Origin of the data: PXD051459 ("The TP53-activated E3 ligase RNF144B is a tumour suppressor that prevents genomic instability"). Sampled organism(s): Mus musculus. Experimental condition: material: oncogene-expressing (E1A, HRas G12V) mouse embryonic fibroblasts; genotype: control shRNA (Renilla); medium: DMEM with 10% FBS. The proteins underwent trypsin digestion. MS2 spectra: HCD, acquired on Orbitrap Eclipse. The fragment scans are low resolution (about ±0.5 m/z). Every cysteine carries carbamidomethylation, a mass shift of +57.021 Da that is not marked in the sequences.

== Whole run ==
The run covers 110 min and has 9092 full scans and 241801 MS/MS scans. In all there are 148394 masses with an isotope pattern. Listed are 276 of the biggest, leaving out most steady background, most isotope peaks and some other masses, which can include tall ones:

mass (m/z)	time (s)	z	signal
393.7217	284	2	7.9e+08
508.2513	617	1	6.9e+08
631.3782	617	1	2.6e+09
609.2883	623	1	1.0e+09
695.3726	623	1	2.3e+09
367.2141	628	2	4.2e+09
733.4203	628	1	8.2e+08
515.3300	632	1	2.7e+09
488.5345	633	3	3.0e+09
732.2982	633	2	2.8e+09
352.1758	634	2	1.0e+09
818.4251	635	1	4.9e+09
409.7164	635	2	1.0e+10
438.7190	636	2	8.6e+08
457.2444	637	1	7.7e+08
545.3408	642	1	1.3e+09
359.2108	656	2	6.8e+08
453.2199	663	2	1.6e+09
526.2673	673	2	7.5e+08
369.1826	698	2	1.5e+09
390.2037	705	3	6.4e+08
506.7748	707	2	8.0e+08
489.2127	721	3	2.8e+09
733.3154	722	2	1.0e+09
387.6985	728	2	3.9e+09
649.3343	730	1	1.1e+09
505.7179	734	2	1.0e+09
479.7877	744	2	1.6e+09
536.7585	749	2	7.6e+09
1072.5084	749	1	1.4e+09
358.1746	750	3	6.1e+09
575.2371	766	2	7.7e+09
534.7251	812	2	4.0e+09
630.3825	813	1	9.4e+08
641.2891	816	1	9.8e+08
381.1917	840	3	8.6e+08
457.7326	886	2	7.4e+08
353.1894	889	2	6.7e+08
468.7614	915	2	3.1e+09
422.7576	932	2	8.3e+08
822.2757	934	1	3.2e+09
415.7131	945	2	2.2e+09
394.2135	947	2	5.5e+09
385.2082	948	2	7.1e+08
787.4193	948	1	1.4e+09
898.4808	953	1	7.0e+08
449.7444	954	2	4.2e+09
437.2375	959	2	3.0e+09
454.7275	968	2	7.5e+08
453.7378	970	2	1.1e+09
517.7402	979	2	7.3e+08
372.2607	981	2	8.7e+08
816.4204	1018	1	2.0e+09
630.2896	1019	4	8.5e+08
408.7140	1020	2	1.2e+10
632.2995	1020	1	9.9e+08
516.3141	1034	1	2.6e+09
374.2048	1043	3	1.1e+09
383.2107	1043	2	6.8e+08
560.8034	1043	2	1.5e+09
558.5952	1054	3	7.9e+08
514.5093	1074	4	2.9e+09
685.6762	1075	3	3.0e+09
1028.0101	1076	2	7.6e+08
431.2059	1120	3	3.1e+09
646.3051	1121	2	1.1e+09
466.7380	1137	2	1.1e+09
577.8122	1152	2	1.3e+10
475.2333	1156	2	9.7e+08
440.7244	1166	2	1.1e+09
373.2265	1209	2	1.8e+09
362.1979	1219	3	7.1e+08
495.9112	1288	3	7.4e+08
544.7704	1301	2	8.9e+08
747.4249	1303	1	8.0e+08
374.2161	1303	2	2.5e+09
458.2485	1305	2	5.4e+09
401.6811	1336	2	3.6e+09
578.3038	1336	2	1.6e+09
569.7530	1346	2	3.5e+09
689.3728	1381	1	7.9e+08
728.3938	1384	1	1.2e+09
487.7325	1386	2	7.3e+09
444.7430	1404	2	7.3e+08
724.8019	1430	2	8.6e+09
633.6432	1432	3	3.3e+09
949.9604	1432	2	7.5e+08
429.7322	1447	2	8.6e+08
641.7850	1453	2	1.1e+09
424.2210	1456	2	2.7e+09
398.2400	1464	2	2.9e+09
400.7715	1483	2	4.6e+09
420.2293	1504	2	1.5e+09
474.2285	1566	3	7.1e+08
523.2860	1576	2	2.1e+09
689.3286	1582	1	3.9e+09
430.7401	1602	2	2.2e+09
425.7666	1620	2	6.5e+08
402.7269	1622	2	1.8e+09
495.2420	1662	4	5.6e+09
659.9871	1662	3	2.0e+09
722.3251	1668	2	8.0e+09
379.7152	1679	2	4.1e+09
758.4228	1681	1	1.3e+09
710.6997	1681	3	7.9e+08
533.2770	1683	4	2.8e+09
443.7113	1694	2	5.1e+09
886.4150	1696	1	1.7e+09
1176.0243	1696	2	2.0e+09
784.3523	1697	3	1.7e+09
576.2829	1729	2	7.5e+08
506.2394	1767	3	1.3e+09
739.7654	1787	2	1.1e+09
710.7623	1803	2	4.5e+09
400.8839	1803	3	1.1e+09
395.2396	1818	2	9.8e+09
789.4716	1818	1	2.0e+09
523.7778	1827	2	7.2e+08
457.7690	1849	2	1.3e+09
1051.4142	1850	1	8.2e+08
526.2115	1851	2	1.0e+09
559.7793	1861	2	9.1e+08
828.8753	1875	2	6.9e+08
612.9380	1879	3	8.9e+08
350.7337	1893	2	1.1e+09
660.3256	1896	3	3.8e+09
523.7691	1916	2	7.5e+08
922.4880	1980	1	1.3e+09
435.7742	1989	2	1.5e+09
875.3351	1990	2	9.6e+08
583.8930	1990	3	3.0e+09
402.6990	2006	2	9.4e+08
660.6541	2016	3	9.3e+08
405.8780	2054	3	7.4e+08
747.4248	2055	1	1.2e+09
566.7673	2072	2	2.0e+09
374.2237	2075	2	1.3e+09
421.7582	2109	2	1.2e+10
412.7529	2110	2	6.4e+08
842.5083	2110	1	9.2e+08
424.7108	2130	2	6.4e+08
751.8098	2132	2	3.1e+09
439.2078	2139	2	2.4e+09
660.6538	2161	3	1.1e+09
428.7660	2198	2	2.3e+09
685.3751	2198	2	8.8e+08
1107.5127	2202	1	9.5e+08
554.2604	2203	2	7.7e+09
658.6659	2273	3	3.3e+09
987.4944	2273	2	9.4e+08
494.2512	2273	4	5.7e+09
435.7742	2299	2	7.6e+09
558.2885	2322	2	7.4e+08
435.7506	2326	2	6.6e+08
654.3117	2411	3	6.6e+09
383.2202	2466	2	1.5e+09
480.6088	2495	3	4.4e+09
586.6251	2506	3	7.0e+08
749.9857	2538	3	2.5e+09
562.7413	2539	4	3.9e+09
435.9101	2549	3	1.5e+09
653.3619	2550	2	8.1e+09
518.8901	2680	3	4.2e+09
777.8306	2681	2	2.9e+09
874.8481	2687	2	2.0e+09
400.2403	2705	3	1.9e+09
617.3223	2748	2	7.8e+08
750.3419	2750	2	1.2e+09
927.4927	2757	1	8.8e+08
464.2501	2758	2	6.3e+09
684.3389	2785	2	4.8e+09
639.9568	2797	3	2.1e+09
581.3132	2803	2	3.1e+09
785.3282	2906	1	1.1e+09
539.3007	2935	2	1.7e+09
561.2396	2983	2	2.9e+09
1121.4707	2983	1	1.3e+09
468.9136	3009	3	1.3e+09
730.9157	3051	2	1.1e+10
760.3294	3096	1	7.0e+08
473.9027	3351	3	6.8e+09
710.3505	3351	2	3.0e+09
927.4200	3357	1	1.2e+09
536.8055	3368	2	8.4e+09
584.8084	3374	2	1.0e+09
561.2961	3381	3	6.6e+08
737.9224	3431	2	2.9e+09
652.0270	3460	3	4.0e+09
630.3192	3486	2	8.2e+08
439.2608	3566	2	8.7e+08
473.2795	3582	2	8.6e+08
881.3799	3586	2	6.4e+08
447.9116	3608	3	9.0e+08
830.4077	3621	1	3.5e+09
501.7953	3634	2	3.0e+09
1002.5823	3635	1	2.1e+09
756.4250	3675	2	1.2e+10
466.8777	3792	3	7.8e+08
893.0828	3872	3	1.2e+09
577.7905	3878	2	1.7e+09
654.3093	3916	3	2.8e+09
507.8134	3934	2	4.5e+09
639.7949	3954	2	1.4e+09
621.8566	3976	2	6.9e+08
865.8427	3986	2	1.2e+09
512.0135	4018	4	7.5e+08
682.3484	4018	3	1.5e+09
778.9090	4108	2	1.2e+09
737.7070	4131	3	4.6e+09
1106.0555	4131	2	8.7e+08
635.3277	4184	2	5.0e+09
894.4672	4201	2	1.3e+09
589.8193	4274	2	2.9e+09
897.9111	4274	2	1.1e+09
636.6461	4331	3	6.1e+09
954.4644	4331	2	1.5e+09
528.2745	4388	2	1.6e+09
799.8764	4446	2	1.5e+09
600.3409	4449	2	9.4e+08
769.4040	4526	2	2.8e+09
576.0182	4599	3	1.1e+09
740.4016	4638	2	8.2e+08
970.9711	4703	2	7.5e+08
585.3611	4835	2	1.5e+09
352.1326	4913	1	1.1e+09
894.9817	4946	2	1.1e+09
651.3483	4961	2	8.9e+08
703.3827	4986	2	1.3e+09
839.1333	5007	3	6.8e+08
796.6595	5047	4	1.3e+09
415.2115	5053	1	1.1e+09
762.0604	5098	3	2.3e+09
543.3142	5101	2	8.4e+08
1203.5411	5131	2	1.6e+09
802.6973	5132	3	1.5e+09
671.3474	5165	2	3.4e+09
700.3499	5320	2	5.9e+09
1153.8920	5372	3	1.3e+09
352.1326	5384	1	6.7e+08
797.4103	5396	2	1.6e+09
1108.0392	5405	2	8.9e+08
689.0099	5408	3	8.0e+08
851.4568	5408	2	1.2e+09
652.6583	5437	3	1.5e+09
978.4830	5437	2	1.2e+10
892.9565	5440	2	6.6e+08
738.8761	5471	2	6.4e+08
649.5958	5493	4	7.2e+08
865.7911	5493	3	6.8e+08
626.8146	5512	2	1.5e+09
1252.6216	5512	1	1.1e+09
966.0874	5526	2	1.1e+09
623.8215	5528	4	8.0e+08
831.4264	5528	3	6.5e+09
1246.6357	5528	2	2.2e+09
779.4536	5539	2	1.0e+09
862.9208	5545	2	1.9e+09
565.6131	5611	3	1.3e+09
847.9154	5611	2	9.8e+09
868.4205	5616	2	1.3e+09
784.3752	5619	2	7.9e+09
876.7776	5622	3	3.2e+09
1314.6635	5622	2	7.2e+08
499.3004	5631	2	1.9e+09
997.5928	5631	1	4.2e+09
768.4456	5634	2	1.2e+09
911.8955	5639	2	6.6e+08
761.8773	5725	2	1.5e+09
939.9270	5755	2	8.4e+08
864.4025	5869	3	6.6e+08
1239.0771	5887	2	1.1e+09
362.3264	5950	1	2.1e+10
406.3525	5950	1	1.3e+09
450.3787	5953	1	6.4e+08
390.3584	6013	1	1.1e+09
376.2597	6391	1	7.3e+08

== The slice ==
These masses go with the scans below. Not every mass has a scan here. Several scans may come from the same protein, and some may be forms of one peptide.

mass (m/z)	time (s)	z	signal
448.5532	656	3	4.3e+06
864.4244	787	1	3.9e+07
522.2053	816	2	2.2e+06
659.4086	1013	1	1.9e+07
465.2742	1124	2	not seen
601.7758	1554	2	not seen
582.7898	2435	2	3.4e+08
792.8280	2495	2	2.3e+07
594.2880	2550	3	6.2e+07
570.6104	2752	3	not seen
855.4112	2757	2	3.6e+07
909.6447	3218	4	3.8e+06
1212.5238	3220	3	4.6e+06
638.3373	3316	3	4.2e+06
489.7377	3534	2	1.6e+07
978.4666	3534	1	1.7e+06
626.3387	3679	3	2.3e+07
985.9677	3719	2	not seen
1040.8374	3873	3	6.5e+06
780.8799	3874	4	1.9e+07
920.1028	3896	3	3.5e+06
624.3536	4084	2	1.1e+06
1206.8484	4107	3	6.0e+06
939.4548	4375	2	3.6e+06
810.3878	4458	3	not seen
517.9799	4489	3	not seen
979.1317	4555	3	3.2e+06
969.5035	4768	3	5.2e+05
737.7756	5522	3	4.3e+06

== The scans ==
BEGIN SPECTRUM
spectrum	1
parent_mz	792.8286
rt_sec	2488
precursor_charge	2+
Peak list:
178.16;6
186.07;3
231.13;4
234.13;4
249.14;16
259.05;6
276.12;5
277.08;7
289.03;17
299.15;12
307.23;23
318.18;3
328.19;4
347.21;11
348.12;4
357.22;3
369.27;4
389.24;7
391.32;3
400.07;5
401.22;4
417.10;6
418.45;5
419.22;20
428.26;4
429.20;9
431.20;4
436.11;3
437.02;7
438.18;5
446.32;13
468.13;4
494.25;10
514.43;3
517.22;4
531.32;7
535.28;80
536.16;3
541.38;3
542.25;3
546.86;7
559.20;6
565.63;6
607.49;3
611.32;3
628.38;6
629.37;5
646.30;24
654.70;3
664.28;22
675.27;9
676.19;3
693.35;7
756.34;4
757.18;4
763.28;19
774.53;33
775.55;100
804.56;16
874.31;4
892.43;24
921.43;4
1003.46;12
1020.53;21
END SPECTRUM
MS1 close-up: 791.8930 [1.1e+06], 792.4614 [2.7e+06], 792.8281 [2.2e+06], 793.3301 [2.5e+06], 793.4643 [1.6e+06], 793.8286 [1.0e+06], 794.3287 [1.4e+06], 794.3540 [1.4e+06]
Peak assignments: {"y2 +CK": 307.23, "y4 +PM": 535.28, "y5 +E": 664.28, "y6 +V": 763.28, "y7 +E": 892.43, "y8 +Q": 1020.53, "b2 +EF": 277.08, "b5 +CQQ": 693.35, "b7 +EV": 921.43, "y4-18": 517.22, "y5-18": 646.30, "y8-17": 1003.46, "b2-18": 259.05, "b3-18": 419.22, "b5-18": 675.27, "a2": 249.14, "y4 isotope": 536.16}
ID: EFCQQEVEPMCK
Assignment confidence: near certain

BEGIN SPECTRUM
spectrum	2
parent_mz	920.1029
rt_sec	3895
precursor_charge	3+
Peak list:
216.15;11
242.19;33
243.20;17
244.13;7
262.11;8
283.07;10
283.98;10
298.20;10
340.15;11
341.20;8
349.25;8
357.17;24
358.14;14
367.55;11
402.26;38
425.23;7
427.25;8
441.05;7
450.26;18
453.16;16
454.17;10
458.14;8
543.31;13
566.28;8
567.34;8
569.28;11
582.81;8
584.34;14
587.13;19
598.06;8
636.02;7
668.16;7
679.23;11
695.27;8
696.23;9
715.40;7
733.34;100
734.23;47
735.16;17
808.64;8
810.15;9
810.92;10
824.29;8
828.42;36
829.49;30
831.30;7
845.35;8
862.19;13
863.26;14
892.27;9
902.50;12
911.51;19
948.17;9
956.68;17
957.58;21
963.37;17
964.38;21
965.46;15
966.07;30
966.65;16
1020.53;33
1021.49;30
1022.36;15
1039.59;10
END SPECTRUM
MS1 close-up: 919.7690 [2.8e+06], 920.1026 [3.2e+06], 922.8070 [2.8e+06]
Peak assignments: {"y2 +DK": 262.11, "y3 +S": 349.25, "y4 +T": 450.26, "y7 +PGE": 733.34, "y9 +TE": 963.37, "y10 +G": 1020.53, "y16^2+": 824.29, "b2 +LQ": 242.19, "b3 +C": 402.26, "b7": 828.42, "y7-18": 715.40, "y8-17": 845.35, "b15-18^2+": 810.15, "y7 isotope": 734.23}
ID: LQCPVTEPGQGILENTGTEPGETSDK via the M+1 peak
Assignment confidence: near certain

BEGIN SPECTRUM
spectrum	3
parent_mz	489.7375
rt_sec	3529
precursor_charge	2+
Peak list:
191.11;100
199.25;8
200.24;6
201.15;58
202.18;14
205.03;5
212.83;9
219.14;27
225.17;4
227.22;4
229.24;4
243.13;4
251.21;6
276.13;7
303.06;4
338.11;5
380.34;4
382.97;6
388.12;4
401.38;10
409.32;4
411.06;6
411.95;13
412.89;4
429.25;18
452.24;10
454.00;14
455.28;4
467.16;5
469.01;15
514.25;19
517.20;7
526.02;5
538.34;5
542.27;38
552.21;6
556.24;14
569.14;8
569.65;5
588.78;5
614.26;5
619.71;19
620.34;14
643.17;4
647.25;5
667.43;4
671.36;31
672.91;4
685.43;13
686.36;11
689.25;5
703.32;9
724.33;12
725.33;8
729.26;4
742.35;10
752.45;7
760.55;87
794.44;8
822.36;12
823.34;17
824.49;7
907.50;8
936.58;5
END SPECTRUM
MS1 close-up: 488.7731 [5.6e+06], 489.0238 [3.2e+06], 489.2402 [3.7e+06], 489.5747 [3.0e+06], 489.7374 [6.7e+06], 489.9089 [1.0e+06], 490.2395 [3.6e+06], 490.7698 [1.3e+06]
Peak assignments: {"y5": 556.24, "y6 +F": 703.32, "y7 +G": 760.55, "y8 +F": 907.50, "b3 +AFG": 276.13, "b6 +FSH": 647.25, "y5-18": 538.34, "y6-18": 685.43, "b2-18": 201.15, "a2": 191.11, "y2 or b2": 219.14, "b7-18 or y7-18": 742.35}
ID: AFGFSHLEA
Assignment confidence: near certain

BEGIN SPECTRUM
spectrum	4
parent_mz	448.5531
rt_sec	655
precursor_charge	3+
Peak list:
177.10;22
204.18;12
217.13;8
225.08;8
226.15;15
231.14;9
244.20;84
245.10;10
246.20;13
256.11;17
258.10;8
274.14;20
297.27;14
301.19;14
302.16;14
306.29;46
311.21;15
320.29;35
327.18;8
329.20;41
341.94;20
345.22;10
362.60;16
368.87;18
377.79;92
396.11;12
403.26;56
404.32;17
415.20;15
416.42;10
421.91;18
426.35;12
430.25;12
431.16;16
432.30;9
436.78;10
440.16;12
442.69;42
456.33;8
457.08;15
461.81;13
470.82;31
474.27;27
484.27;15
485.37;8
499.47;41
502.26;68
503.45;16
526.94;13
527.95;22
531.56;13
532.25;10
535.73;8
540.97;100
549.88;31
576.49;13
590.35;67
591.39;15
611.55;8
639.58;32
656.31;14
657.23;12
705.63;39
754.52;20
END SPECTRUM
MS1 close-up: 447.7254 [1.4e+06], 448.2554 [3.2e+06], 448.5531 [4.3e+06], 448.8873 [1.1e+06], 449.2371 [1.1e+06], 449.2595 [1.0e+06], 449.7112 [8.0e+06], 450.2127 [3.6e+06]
Peak assignments: {"y2 +VK": 246.20, "y5 +WGT": 590.35, "y6 +N(deam)": 705.63, "y7^2+ +H": 421.91, "b5": 415.20, "b6 +S": 502.26, "b7 +H": 639.58, "b7^2+": 320.29, "b8 +N(deam)": 754.52, "b9^2+ +W": 470.82, "b10^2+ +G": 499.47, "b11^2+ +T": 549.88, "b8^2+ or y11^3+": 377.79, "parent-18^3+": 442.69, "b6 isotope": 503.45, "y5 isotope": 591.39}
ID: RGGSGSHN(deam)WGTVK
Assignment confidence: near certain

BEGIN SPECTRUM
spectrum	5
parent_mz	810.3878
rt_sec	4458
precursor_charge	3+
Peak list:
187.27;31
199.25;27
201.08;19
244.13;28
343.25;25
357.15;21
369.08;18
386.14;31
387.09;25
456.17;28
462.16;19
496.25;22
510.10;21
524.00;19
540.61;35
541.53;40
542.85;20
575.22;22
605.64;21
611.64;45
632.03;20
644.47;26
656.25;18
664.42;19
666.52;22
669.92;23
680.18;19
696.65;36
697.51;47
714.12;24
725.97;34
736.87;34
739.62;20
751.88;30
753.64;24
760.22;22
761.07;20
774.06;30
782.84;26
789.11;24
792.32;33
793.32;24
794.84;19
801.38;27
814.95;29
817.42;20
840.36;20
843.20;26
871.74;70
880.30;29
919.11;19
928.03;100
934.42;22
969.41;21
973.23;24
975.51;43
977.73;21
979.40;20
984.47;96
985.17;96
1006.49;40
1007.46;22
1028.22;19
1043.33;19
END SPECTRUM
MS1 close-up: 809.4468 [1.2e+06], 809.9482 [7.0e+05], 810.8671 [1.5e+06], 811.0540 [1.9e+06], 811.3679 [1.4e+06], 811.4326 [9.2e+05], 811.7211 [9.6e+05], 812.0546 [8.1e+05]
Peak assignments: {"y8": 979.40, "y13^2+": 736.87, "y15^2+ +GV": 814.95, "y16^2+ +I": 871.74, "y17^2+ +L": 928.03, "y18^2+ +L": 984.47, "b5": 462.16, "b6 +L": 575.22, "b8 +LI": 801.38, "b15^2+": 725.97, "b9-18": 840.36, "b14-18^2+": 666.52, "b18^2+ or y17-18^2+": 919.11}
ID: AGSN(deam)MLLIGVHGPTTPCEEVSMK
Assignment confidence: likely

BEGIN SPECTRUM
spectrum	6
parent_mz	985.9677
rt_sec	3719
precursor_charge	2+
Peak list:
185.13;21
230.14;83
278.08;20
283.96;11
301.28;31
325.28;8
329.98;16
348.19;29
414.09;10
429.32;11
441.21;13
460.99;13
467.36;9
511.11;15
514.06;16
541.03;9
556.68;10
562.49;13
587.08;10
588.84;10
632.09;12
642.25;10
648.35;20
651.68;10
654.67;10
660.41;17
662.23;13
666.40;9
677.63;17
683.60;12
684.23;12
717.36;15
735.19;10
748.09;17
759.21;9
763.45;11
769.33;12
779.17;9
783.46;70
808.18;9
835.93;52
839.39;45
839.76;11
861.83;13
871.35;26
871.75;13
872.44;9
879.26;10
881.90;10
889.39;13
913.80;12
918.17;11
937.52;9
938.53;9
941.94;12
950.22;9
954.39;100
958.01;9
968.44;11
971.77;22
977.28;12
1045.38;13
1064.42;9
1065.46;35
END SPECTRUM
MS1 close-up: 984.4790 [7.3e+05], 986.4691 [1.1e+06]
Peak assignments: {"y2 +MK": 278.08, "y3 +Y": 441.21, "y7": 839.39, "y8 +N(deam)": 954.39, "y14^2+": 835.93, "b2 +TQ": 230.14, "b3 +A": 301.28, "b6 +PSY": 648.35, "b8 +LQ": 889.39, "y9-17": 1065.46, "b8-18 or y15^2+": 871.35}
ID: TQAPSYLQQN(deam)GVQNYMK
Assignment confidence: very likely
Alternatives: TQAPSYLQQNGVQN(deam)YMK - long shot

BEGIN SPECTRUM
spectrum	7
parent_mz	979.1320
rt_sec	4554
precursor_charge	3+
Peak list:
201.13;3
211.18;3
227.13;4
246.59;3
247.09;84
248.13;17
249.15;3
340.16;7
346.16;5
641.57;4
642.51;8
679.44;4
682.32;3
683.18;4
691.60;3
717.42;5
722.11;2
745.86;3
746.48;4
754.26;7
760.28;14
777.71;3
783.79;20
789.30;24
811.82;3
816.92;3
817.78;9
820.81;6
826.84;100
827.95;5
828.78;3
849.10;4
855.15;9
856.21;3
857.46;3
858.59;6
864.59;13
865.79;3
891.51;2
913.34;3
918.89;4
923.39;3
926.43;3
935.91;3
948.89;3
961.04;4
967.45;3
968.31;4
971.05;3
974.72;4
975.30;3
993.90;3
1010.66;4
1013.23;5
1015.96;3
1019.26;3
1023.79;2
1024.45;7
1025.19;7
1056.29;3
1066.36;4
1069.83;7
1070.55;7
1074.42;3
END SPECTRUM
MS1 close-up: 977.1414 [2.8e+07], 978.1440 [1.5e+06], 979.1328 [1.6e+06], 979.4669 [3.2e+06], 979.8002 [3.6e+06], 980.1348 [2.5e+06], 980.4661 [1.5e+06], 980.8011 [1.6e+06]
Peak assignments: {"y2 +PM": 247.09, "y3 +V": 346.16, "b2 +IP": 211.18, "b3 +E": 340.16, "b23^3+": 783.79}
ID: IPEINSSDMSAHVTSPSGHVTEAEIVPM
Assignment confidence: very likely

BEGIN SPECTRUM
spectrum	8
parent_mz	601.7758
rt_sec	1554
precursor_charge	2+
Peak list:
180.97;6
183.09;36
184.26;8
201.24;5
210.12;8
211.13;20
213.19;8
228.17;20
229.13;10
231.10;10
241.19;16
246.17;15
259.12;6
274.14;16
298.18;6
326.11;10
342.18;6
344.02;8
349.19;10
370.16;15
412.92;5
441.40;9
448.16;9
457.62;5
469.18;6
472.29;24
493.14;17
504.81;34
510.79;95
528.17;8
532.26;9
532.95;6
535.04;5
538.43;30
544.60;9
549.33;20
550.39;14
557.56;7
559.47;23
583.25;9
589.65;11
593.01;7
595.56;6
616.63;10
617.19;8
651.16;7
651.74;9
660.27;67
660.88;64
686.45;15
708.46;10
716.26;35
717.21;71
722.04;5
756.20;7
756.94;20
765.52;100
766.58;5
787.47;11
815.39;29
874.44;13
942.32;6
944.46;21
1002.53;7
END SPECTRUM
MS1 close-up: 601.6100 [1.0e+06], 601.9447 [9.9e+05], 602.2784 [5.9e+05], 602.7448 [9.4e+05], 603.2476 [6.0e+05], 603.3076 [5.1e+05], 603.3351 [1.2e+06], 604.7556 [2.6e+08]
Peak assignments: {"y2 +VK": 246.17, "y4 +PE": 472.29, "y6 +DE": 716.26, "y7 +V": 815.39, "y8 +E": 944.46, "b2 +EE": 259.12, "y2-18": 228.17, "b3-18": 370.16, "b4-18": 469.18, "a2": 231.10}
ID: EEEVDEPEVK
Assignment confidence: very likely

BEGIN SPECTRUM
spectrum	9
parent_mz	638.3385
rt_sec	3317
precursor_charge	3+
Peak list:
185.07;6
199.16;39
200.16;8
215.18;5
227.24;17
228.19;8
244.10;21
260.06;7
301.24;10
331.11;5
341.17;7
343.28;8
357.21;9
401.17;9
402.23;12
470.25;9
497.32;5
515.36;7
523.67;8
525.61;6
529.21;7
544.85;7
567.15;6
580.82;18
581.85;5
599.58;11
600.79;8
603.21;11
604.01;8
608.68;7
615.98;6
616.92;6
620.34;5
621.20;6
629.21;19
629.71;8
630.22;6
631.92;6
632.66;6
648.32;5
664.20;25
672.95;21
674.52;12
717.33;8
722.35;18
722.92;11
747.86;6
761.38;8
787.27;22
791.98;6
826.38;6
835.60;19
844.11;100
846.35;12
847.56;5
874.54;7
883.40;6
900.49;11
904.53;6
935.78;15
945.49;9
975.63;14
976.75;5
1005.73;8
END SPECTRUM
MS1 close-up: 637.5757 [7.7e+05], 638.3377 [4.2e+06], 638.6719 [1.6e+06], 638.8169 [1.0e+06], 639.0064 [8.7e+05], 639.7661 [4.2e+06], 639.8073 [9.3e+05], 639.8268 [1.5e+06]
Peak assignments: {"y3 +PER": 401.17, "y4 +K": 529.21, "y6 +ST": 717.33, "y7 +E": 846.35, "y8 +E": 975.63, "y9^2+ +L": 544.85, "y11^2+ +QQ": 672.95, "y12^2+ +V": 722.35, "y13^2+ +E": 787.27, "y14^2+ +N": 844.11, "y15^2+ +L": 900.49, "b2 +LL": 227.24, "b3 +N": 341.17, "b4 +E": 470.25, "a2": 199.16, "y8 isotope": 976.75}
ID: LLNEVQQLEESTKPER
Assignment confidence: near certain

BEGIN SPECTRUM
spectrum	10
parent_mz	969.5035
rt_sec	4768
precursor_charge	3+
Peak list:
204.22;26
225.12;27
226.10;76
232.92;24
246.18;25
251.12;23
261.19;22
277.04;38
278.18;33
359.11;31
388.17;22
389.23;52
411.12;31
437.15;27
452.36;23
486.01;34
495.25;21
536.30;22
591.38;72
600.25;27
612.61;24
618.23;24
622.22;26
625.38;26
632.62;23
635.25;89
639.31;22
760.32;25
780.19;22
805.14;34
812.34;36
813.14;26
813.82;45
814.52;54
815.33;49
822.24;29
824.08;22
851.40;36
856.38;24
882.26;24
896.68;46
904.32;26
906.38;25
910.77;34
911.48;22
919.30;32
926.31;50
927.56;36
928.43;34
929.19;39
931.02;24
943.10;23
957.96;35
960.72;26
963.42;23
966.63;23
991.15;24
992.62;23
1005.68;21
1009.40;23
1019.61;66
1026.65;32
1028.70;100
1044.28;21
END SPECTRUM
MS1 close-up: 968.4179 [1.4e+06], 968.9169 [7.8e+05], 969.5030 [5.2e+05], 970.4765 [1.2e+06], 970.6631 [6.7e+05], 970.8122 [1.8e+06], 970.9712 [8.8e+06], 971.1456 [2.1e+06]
Peak assignments: {"y5": 591.38, "y7 +PY": 851.40, "b2 +HS": 225.12, "b5 +PTL": 536.30, "b6 +V": 635.25, "b9 +PTA": 904.32, "b10 +T": 1005.68, "b20^2+": 1028.70, "b23^3+ +PYP": 805.14}
ID: HSPTLVPTATKPDAVQPDSLPYPQYLA
Assignment confidence: very likely

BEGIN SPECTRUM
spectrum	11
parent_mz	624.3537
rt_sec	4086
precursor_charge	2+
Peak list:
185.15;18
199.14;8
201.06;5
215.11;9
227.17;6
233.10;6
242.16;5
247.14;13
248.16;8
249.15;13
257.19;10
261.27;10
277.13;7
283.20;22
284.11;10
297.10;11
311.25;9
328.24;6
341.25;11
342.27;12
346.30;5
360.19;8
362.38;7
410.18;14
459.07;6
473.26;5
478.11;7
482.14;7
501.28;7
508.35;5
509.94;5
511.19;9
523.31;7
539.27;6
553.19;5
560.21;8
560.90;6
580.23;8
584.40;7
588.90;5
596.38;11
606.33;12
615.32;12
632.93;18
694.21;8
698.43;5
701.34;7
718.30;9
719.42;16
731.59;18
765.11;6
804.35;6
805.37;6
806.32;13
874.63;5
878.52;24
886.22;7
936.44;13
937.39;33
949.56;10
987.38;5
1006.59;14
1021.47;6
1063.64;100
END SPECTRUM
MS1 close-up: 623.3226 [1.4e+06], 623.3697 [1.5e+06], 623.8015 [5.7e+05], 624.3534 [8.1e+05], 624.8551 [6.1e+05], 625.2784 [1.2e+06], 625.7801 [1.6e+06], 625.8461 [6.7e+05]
Peak assignments: {"y4": 501.28, "y6 +TE": 731.59, "y7 +F": 878.52, "y8 +A": 949.56, "y9 +G": 1006.59, "y10 +G": 1063.64, "y11^2+ +I": 588.90, "b2 +AI": 185.15, "b3 +G": 242.16, "a5": 342.27, "a8": 719.42, "parent-18^2+": 615.32}
ID: AIGGAFTEQILK
Assignment confidence: near certain

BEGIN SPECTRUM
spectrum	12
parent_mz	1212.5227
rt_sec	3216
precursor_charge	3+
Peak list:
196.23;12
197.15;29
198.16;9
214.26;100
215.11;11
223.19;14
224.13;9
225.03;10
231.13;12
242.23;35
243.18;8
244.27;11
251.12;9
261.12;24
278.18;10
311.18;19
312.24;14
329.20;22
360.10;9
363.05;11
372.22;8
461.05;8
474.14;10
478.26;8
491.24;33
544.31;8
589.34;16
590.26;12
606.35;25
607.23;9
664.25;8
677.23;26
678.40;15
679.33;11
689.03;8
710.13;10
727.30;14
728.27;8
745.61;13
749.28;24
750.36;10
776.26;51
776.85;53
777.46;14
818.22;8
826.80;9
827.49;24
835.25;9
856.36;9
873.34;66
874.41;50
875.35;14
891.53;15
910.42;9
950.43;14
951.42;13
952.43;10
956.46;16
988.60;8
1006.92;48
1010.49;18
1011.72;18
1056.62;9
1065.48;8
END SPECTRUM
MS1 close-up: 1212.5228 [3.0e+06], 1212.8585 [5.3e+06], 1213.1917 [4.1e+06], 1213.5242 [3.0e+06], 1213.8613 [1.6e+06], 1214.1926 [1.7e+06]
Peak assignments: {"y2 +NK": 261.12, "y4 +TE": 491.24, "y6 +AD": 677.23, "y7 +V": 776.26, "y8 +P": 873.34, "y9 +H": 1010.49, "y16^2+": 891.53, "y18^2+ +TE": 1006.92, "b2 +QI": 242.23, "b3 +S": 329.20, "y3-18": 372.22, "y8-17": 856.36, "b2-17": 225.03, "b3-18": 311.18, "b6-17": 749.28, "b7-18": 835.25, "b8-18": 950.43, "a2": 214.26, "b4-18 or y4-17": 474.14, "b5-17 or y5-17": 589.34, "y5 or b5": 606.35, "b6-17 isotope": 750.36}
ID: QISYNCSDLDQSNVTEETPEGEEHPVADTENK
Assignment confidence: very likely

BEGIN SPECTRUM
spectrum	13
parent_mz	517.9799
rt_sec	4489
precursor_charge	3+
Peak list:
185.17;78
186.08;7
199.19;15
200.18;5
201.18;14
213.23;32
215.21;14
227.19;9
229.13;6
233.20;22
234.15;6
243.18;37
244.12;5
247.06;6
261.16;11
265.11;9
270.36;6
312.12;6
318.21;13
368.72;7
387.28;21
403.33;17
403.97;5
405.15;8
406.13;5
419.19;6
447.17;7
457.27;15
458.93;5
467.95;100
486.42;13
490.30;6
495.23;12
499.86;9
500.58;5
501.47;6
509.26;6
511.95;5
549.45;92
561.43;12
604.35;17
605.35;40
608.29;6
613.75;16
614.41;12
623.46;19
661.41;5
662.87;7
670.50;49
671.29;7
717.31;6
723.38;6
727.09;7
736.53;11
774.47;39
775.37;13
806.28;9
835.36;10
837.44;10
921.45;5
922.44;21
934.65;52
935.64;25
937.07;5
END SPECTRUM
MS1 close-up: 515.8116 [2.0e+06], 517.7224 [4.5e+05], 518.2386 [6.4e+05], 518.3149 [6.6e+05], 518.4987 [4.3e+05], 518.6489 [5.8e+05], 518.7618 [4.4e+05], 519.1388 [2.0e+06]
Peak assignments: {"y3 +VLR": 387.28, "y4 +V": 486.42, "y5 +H": 623.46, "y6 +L": 736.53, "y6^2+": 368.72, "y7 +T": 837.44, "y8 +P": 934.65, "y8^2+": 467.95, "y9^2+ +Y": 549.45, "y10^2+ +E": 613.75, "y11^2+ +I": 670.50, "y12^2+ +I": 727.09, "b2 +VI": 213.23, "a2": 185.17, "y8 isotope": 935.64}
ID: VIIEYPTLHVVLR
Assignment confidence: near certain

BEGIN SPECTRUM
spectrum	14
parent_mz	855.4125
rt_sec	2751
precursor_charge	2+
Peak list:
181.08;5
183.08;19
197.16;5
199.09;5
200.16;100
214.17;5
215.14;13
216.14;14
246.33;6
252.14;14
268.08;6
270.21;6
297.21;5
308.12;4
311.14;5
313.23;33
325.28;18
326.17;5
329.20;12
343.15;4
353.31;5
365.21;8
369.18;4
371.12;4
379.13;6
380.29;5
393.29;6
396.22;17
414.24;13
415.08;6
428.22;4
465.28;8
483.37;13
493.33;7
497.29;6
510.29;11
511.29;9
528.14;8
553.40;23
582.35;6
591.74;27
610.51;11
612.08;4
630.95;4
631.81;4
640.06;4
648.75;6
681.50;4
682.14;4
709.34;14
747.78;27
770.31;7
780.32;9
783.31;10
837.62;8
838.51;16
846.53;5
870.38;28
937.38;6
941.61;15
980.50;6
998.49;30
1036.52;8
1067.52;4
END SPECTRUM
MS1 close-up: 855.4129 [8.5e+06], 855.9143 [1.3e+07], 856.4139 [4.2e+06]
Peak assignments: {"y2 +VK": 246.33, "y3 +F": 393.29, "y4 +C": 553.40, "y6 +TE": 783.31, "y7 +S": 870.38, "y8 +A": 941.61, "y9 +G": 998.49, "y11^2+ +PS": 591.74, "b2 +AQ": 200.16, "b3 +I": 313.23, "b4 +T": 414.24, "b5 +N": 528.14, "y9-18": 980.50, "y10-18": 1067.52, "b2-17": 183.08, "b4-18": 396.22, "b5-18": 510.29, "parent-18^2+": 846.53}
ID: AQITNPSGASTECFVK
Assignment confidence: near certain

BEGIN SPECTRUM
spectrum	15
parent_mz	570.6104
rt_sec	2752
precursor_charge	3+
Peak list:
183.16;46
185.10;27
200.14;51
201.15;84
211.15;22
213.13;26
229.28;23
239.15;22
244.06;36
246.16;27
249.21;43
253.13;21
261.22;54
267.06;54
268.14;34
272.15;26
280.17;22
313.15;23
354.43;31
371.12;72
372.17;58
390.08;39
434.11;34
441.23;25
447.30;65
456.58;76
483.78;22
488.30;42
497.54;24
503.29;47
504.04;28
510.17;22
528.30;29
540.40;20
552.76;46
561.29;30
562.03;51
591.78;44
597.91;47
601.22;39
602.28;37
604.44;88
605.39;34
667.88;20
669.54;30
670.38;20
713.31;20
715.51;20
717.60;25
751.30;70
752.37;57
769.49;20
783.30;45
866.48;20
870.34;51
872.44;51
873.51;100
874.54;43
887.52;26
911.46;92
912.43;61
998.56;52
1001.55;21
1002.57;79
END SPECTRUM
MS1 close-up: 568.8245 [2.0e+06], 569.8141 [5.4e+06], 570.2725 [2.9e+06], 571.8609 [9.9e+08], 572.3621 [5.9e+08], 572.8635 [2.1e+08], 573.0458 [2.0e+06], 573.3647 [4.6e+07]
The same neutral mass as scan 14, at another charge and at about the same time. The peaks in common include that scan's b2, b3, b5, y2, y6, y7, y9 and y11^2+.
Peak assignments: {"y2 +VK": 246.16, "y6": 783.30, "y7 +S": 870.34, "y9 +GA": 998.56, "y11^2+ +PS": 591.78, "b2 +AQ": 200.14, "b3 +I": 313.15, "b5 +TN": 528.30, "b8 +PSG": 769.49, "b5-18": 510.17}
ID: AQITNPSGASTECFVK
Assignment confidence: near certain

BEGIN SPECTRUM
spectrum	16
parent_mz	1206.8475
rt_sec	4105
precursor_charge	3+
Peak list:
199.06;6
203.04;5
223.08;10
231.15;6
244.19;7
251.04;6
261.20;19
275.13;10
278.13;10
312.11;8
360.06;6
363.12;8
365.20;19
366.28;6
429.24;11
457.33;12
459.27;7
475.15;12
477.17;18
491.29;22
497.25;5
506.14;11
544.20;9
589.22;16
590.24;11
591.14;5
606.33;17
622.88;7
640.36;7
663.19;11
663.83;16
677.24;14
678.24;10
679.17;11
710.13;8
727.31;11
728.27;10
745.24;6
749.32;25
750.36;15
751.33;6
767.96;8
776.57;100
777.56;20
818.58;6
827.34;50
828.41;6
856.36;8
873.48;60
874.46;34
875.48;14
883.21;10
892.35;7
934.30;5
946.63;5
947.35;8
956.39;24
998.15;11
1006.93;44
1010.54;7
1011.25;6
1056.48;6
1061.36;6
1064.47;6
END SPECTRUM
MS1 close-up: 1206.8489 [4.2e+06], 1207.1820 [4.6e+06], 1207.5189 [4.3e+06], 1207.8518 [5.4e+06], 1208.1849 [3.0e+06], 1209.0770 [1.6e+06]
Relative to scan 12, this peptide measures about 17.03 Da lighter. The peaks in common include that scan's y2, y4, y6, y8, y9 and y18^2+. Shifted by that mass: that scan's b3 to 312.11.
Peak assignments: {"y2 +NK": 261.20, "y4 +TE": 491.29, "y5 +D": 606.33, "y6 +A": 677.24, "y8 +PV": 873.48, "y9 +H": 1010.54, "y17^2+": 956.39, "y18^2+ +T": 1006.93, "b3 +(pyro)-QIS": 312.11, "b4 +Y": 475.15, "b6 +NC": 749.32, "b9 +SDL": 1064.47, "y2-17": 244.19, "b4-18": 457.33, "b8-17": 934.30, "y14^2+ or y7": 776.57, "b6 isotope": 750.36, "y8 isotope": 874.46}
ID: (pyro)-QISYNCSDLDQSNVTEETPEGEEHPVADTENK
Assignment confidence: near certain

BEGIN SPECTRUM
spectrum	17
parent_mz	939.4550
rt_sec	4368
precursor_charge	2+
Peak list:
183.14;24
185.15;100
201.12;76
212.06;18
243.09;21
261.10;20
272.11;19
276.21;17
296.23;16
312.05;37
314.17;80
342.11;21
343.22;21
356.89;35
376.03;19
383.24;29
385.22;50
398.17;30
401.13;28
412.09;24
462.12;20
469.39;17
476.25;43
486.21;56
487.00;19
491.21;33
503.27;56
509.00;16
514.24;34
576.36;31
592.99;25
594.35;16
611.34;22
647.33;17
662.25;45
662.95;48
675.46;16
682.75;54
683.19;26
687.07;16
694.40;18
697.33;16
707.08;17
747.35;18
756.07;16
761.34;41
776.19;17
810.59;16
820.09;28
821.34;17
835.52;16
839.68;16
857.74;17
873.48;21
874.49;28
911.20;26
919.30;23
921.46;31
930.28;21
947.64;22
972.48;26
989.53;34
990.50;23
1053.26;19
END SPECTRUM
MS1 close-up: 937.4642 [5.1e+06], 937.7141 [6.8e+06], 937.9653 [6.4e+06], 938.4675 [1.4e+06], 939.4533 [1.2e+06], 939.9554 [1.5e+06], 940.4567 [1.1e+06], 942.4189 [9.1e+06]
Peak assignments: {"y2 +EK": 276.21, "y4 +TV": 476.25, "y6 +GE": 662.25, "y7 +V": 761.34, "y8 +I": 874.49, "y9 +D": 989.53, "y12^2+ +PYD": 682.75, "y13^2+ +E": 747.35, "b2 +AL": 185.15, "b3 +E": 314.17, "b4 +A": 385.22, "b5 +E": 514.24, "b6 +P": 611.34, "y9-17": 972.48, "b3-18": 296.23, "a5 or y9-18^2+": 486.21, "y9 isotope": 990.50}
ID: ALEAEPYDDIVGETVEK
Assignment confidence: near certain

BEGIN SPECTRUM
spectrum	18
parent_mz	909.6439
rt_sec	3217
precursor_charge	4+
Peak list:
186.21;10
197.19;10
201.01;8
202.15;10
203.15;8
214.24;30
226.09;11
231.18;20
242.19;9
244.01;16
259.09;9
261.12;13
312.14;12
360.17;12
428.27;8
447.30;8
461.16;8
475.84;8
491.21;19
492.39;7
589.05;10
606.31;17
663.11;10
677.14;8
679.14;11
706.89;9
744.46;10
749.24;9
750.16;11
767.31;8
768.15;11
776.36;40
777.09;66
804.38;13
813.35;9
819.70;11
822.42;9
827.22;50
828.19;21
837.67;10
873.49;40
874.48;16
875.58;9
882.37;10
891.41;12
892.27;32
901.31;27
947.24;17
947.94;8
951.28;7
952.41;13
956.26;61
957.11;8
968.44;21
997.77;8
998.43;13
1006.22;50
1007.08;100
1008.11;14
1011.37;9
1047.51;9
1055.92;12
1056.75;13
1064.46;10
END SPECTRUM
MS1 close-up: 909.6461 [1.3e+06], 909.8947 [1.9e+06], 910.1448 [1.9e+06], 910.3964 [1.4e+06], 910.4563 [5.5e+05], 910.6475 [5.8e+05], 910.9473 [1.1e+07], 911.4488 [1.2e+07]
The same neutral mass as scan 12, at another charge and at about the same time. The peaks in common include that scan's b2, y2, y4, y7, y8 and y16^2+.
Peak assignments: {"y2 +NK": 261.12, "y4 +TE": 491.21, "y7 +VAD": 776.36, "y8 +P": 873.49, "y15^2+": 827.22, "y16^2+ +E": 891.41, "y17^2+ +E": 956.26, "y18^2+ +T": 1006.22, "y19^2+ +V": 1055.92, "b2 +QI": 242.19, "b8": 968.44, "y14-18^2+": 767.31, "b3-17": 312.14, "b8-17": 951.28, "b9-17": 1064.46, "a2": 214.24, "y5 or b5": 606.31, "y8 isotope": 874.48}
ID: QISYNCSDLDQSNVTEETPEGEEHPVADTENK
Assignment confidence: near certain

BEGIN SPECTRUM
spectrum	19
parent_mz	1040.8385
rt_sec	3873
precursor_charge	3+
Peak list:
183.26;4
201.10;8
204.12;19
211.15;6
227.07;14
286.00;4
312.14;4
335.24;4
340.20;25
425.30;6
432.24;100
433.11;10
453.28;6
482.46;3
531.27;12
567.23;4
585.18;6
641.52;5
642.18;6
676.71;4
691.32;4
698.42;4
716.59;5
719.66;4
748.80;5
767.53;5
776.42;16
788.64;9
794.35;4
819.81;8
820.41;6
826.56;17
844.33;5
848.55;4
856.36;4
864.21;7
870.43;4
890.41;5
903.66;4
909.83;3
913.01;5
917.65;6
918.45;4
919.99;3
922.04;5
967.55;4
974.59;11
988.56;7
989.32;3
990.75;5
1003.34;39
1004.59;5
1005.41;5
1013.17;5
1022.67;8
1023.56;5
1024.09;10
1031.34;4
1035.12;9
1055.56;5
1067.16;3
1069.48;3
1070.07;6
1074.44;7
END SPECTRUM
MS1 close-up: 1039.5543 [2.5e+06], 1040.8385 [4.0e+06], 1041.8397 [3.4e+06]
Compared with scan 7, the neutral mass is about 185.12 Da heavier. Recurring here: scan 7's b2 and b3. Moved by the same mass: that scan's y2 to 432.24 (y4 here), y3 to 531.27 (y5 here).
Peak assignments: {"y2 +GK": 204.12, "y3 +M": 335.24, "y4 +P": 432.24, "y5 +V": 531.27, "y17^2+": 870.43, "y18^2+ +V": 919.99, "y19^2+ +H": 988.56, "y29^3+": 1003.34, "b2 +IP": 211.15, "b3 +E": 340.20, "b4 +I": 453.28, "b4^2+": 227.07, "b5 +N": 567.23, "b8 +SSD": 856.36, "b19^2+": 974.59, "a3": 312.14, "y15^2+ or b15-18^2+": 776.42, "b24^3+ or y8-18": 826.56, "b20^2+ or y20^2+": 1024.09, "parent-18^3+": 1035.12, "y4 isotope": 433.11}
ID: IPEINSSDMSAHVTSPSGHVTEAEIVPMGK
Assignment confidence: near certain

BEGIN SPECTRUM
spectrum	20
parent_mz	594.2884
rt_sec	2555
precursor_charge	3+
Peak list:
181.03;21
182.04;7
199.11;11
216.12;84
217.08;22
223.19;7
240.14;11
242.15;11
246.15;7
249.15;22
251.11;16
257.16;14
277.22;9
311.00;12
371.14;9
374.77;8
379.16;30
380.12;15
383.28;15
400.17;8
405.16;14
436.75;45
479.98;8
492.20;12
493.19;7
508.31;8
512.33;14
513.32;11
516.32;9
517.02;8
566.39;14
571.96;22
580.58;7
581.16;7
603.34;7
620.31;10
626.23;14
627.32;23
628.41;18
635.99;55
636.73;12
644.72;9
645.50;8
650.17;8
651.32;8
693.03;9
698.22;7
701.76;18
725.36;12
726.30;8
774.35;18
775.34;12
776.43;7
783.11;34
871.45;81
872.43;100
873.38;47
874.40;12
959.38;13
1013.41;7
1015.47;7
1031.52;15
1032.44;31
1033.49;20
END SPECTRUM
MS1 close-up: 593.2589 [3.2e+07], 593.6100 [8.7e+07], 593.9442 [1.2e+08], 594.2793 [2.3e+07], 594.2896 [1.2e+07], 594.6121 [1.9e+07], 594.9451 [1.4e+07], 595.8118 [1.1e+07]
Peak assignments: {"y3^2+ +EGR": 181.03, "y8": 872.43, "y8^2+": 436.75, "y9 +C": 1032.44, "y9^2+": 517.02, "y10^2+ +E": 581.16, "y13^2+ +LYQ": 783.11, "b2 +SQ": 216.12, "b4 +LY": 492.20, "b5 +Q": 620.31, "y9-17": 1015.47, "b2-17": 199.11, "b5-17": 603.34, "b12-18^2+": 701.76, "y8 isotope": 873.38, "y9 isotope": 1033.49}
ID: SQLYQECVLAEVEGR
Assignment confidence: likely

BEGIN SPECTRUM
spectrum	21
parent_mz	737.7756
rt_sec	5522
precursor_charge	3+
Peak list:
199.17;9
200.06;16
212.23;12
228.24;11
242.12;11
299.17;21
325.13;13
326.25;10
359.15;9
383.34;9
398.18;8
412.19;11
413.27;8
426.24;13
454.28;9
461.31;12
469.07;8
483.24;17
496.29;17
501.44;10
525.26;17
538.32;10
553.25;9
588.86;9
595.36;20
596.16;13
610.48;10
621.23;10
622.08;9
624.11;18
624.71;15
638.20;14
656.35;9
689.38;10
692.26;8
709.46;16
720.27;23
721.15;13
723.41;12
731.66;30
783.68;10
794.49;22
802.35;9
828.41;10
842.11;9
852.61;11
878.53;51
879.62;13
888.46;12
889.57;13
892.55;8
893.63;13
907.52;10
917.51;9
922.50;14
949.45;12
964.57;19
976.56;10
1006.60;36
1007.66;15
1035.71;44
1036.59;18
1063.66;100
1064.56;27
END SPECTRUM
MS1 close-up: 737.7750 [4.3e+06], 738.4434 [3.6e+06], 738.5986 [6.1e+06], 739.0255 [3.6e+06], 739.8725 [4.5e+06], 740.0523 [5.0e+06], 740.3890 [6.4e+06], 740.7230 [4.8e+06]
Against scan 11, the neutral mass is about 963.61 Da heavier. Recurring here: that scan's y4, y6, y7, y8, y9, y10 and y11^2+.
Peak assignments: {"y4": 501.44, "y6 +TE": 731.66, "y7 +F": 878.53, "y8 +A": 949.45, "y9 +G": 1006.60, "y10 +G": 1063.66, "y11^2+ +I": 588.86, "b8^2+": 398.18, "b9 +V": 893.63, "b10 +A": 964.57, "b11 +A": 1035.71, "b2 or y2-18": 242.12, "y14^2+ or a7": 709.46, "b8 or y16^2+": 794.49, "b20^2+ or y20-18^2+": 976.56, "y7 isotope": 879.62, "y9 isotope": 1007.66, "b11 isotope": 1036.59, "y10 isotope": 1064.56}
ID: IKPTALIGVAAIGGAFTEQILK
Assignment confidence: near certain

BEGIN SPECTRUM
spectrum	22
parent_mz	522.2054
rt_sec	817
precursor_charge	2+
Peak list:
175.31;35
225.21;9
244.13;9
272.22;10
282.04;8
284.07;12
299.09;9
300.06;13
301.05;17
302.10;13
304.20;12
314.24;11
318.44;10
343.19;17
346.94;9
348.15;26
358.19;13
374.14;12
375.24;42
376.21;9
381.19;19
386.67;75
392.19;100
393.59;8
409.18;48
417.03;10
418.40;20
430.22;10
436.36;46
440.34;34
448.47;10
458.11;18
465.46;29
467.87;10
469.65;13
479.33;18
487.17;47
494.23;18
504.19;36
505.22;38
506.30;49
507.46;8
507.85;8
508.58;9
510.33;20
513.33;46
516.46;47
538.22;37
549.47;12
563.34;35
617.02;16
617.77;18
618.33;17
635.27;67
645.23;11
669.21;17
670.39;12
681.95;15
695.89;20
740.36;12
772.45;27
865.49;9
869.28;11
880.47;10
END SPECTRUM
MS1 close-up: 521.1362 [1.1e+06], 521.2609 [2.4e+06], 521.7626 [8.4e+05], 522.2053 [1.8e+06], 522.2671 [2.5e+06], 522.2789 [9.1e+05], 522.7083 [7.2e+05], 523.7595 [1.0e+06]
Peak assignments: {"y1 +R": 175.31, "y2 +E": 304.20, "y3 +A": 375.24, "y4 +M": 506.30, "y5 +E": 635.27, "y6 +H": 772.45, "y6^2+": 386.67, "b2 +(pyro)-QC": 272.22, "b3 +H": 409.18, "b4 +E": 538.22, "b5 +M": 669.21, "b6 +A": 740.36, "b7 +E": 869.28, "y3-17": 358.19, "y5-17": 618.33, "b3-17": 392.19, "a2": 244.13, "a3": 381.19, "parent-18^2+": 513.33, "y3 isotope": 376.21, "y4 isotope": 507.46}
ID: (pyro)-QCHEMAER
Assignment confidence: near certain

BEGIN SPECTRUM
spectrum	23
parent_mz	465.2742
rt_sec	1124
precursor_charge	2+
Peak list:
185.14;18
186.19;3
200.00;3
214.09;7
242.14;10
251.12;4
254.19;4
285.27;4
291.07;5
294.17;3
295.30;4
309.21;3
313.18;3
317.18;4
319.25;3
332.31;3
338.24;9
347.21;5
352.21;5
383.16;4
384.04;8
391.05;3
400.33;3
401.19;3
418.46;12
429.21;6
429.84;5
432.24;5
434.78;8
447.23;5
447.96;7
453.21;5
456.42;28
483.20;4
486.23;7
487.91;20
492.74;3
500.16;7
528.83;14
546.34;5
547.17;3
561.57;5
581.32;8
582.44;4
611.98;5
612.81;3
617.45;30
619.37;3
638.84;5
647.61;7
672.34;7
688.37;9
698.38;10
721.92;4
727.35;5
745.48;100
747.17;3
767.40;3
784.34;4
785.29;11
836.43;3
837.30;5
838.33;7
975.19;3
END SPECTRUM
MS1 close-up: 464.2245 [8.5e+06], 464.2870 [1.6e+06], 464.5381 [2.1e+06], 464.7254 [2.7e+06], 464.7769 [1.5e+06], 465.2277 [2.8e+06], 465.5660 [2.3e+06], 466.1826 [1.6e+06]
Peak assignments: {"y3 +TVK": 347.21, "y4 +A": 418.46, "y5 +Q": 546.34, "y6 +A": 617.45, "y6^2+": 309.21, "y7 +A": 688.37, "y8 +G": 745.48, "b2 +AL": 185.14, "b3 +G": 242.14, "b4 +A": 313.18, "y4-18": 400.33, "y8-18": 727.35, "a3": 214.09, "a4": 285.27, "parent-18^2+": 456.42}
ID: ALGAAQATVK
Assignment confidence: near certain

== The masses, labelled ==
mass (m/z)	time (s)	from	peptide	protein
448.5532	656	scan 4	RGGSGSHN(deam)WGTVK	Serbp1
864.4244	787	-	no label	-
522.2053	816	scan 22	(pyro)-QCHEMAER	Sde2
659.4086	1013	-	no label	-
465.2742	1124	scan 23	ALGAAQATVK	Pfdn5
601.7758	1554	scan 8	EEEVDEPEVK	Znhit6
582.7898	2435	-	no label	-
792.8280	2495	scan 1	EFCQQEVEPMCK	Otub1
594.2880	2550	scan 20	SQLYQECVLAEVEGR (uncertain)	Rgs12, if the peptide is right
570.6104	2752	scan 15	AQITNPSGASTECFVK	Flnb
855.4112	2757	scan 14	AQITNPSGASTECFVK	Flnb
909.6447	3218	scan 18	QISYNCSDLDQSNVTEETPEGEEHPVADTENK	Serbp1
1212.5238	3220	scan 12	QISYNCSDLDQSNVTEETPEGEEHPVADTENK	Serbp1
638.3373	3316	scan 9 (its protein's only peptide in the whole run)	LLNEVQQLEESTKPER	Xrcc4 (rests on one peptide)
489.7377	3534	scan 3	AFGFSHLEA	Otub1
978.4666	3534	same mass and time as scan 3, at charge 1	AFGFSHLEA	Otub1
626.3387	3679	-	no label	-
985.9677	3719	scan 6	TQAPSYLQQN(deam)GVQNYMK (site uncertain)	Cul5
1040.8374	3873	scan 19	IPEINSSDMSAHVTSPSGHVTEAEIVPMGK	Flnb
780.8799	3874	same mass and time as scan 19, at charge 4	IPEINSSDMSAHVTSPSGHVTEAEIVPMGK	Flnb
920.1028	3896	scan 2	LQCPVTEPGQGILENTGTEPGETSDK via the M+1 peak	Sde2
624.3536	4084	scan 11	AIGGAFTEQILK	Me1
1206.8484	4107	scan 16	(pyro)-QISYNCSDLDQSNVTEETPEGEEHPVADTENK	Serbp1
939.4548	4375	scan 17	ALEAEPYDDIVGETVEK	Map4
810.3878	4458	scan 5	AGSN(deam)MLLIGVHGPTTPCEEVSMK (uncertain)	Flnb, if the peptide is right
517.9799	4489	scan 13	VIIEYPTLHVVLR	Znhit6
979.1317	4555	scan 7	IPEINSSDMSAHVTSPSGHVTEAEIVPM	Flnb
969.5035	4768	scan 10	HSPTLVPTATKPDAVQPDSLPYPQYLA	Med29
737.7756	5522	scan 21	IKPTALIGVAAIGGAFTEQILK	Me1

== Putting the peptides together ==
- Scans 1 and 3: 2 peptides of Ubiquitin thioesterase OTUB1 (Otub1, Q7TQI3). These scans cover residues 95-103 and 202-213 of its 271 residues.
- Scans 2 and 22: 2 peptides of Splicing regulator SDE2 (Sde2, Q8K1J5). These scans cover residues 159-166 and 285-310 of its 448 residues.
- Scans 4, 12, 16 and 18: 2 peptides of SERPINE1 mRNA-binding protein 1 (Serbp1, Q9CY58). These scans cover residues 216-228 and 241-272 of its 407 residues.
- Scans 7, 14, 15 and 19: 3 peptides of Filamin-B (Flnb, Q80X90). These scans cover residues 1268-1283 and 2121-2150 of its 2602 residues. Scan 5 may belong here too.
- Scans 8 and 13: 2 peptides of Box C/D snoRNA protein 1 (Znhit6, Q3UFB2). These scans cover residues 121-130 and 425-437 of its 460 residues.
- Scans 11 and 21: 2 peptides of NADP-dependent malic enzyme (Me1, P06801). These scans cover residues 371-392 of its 572 residues.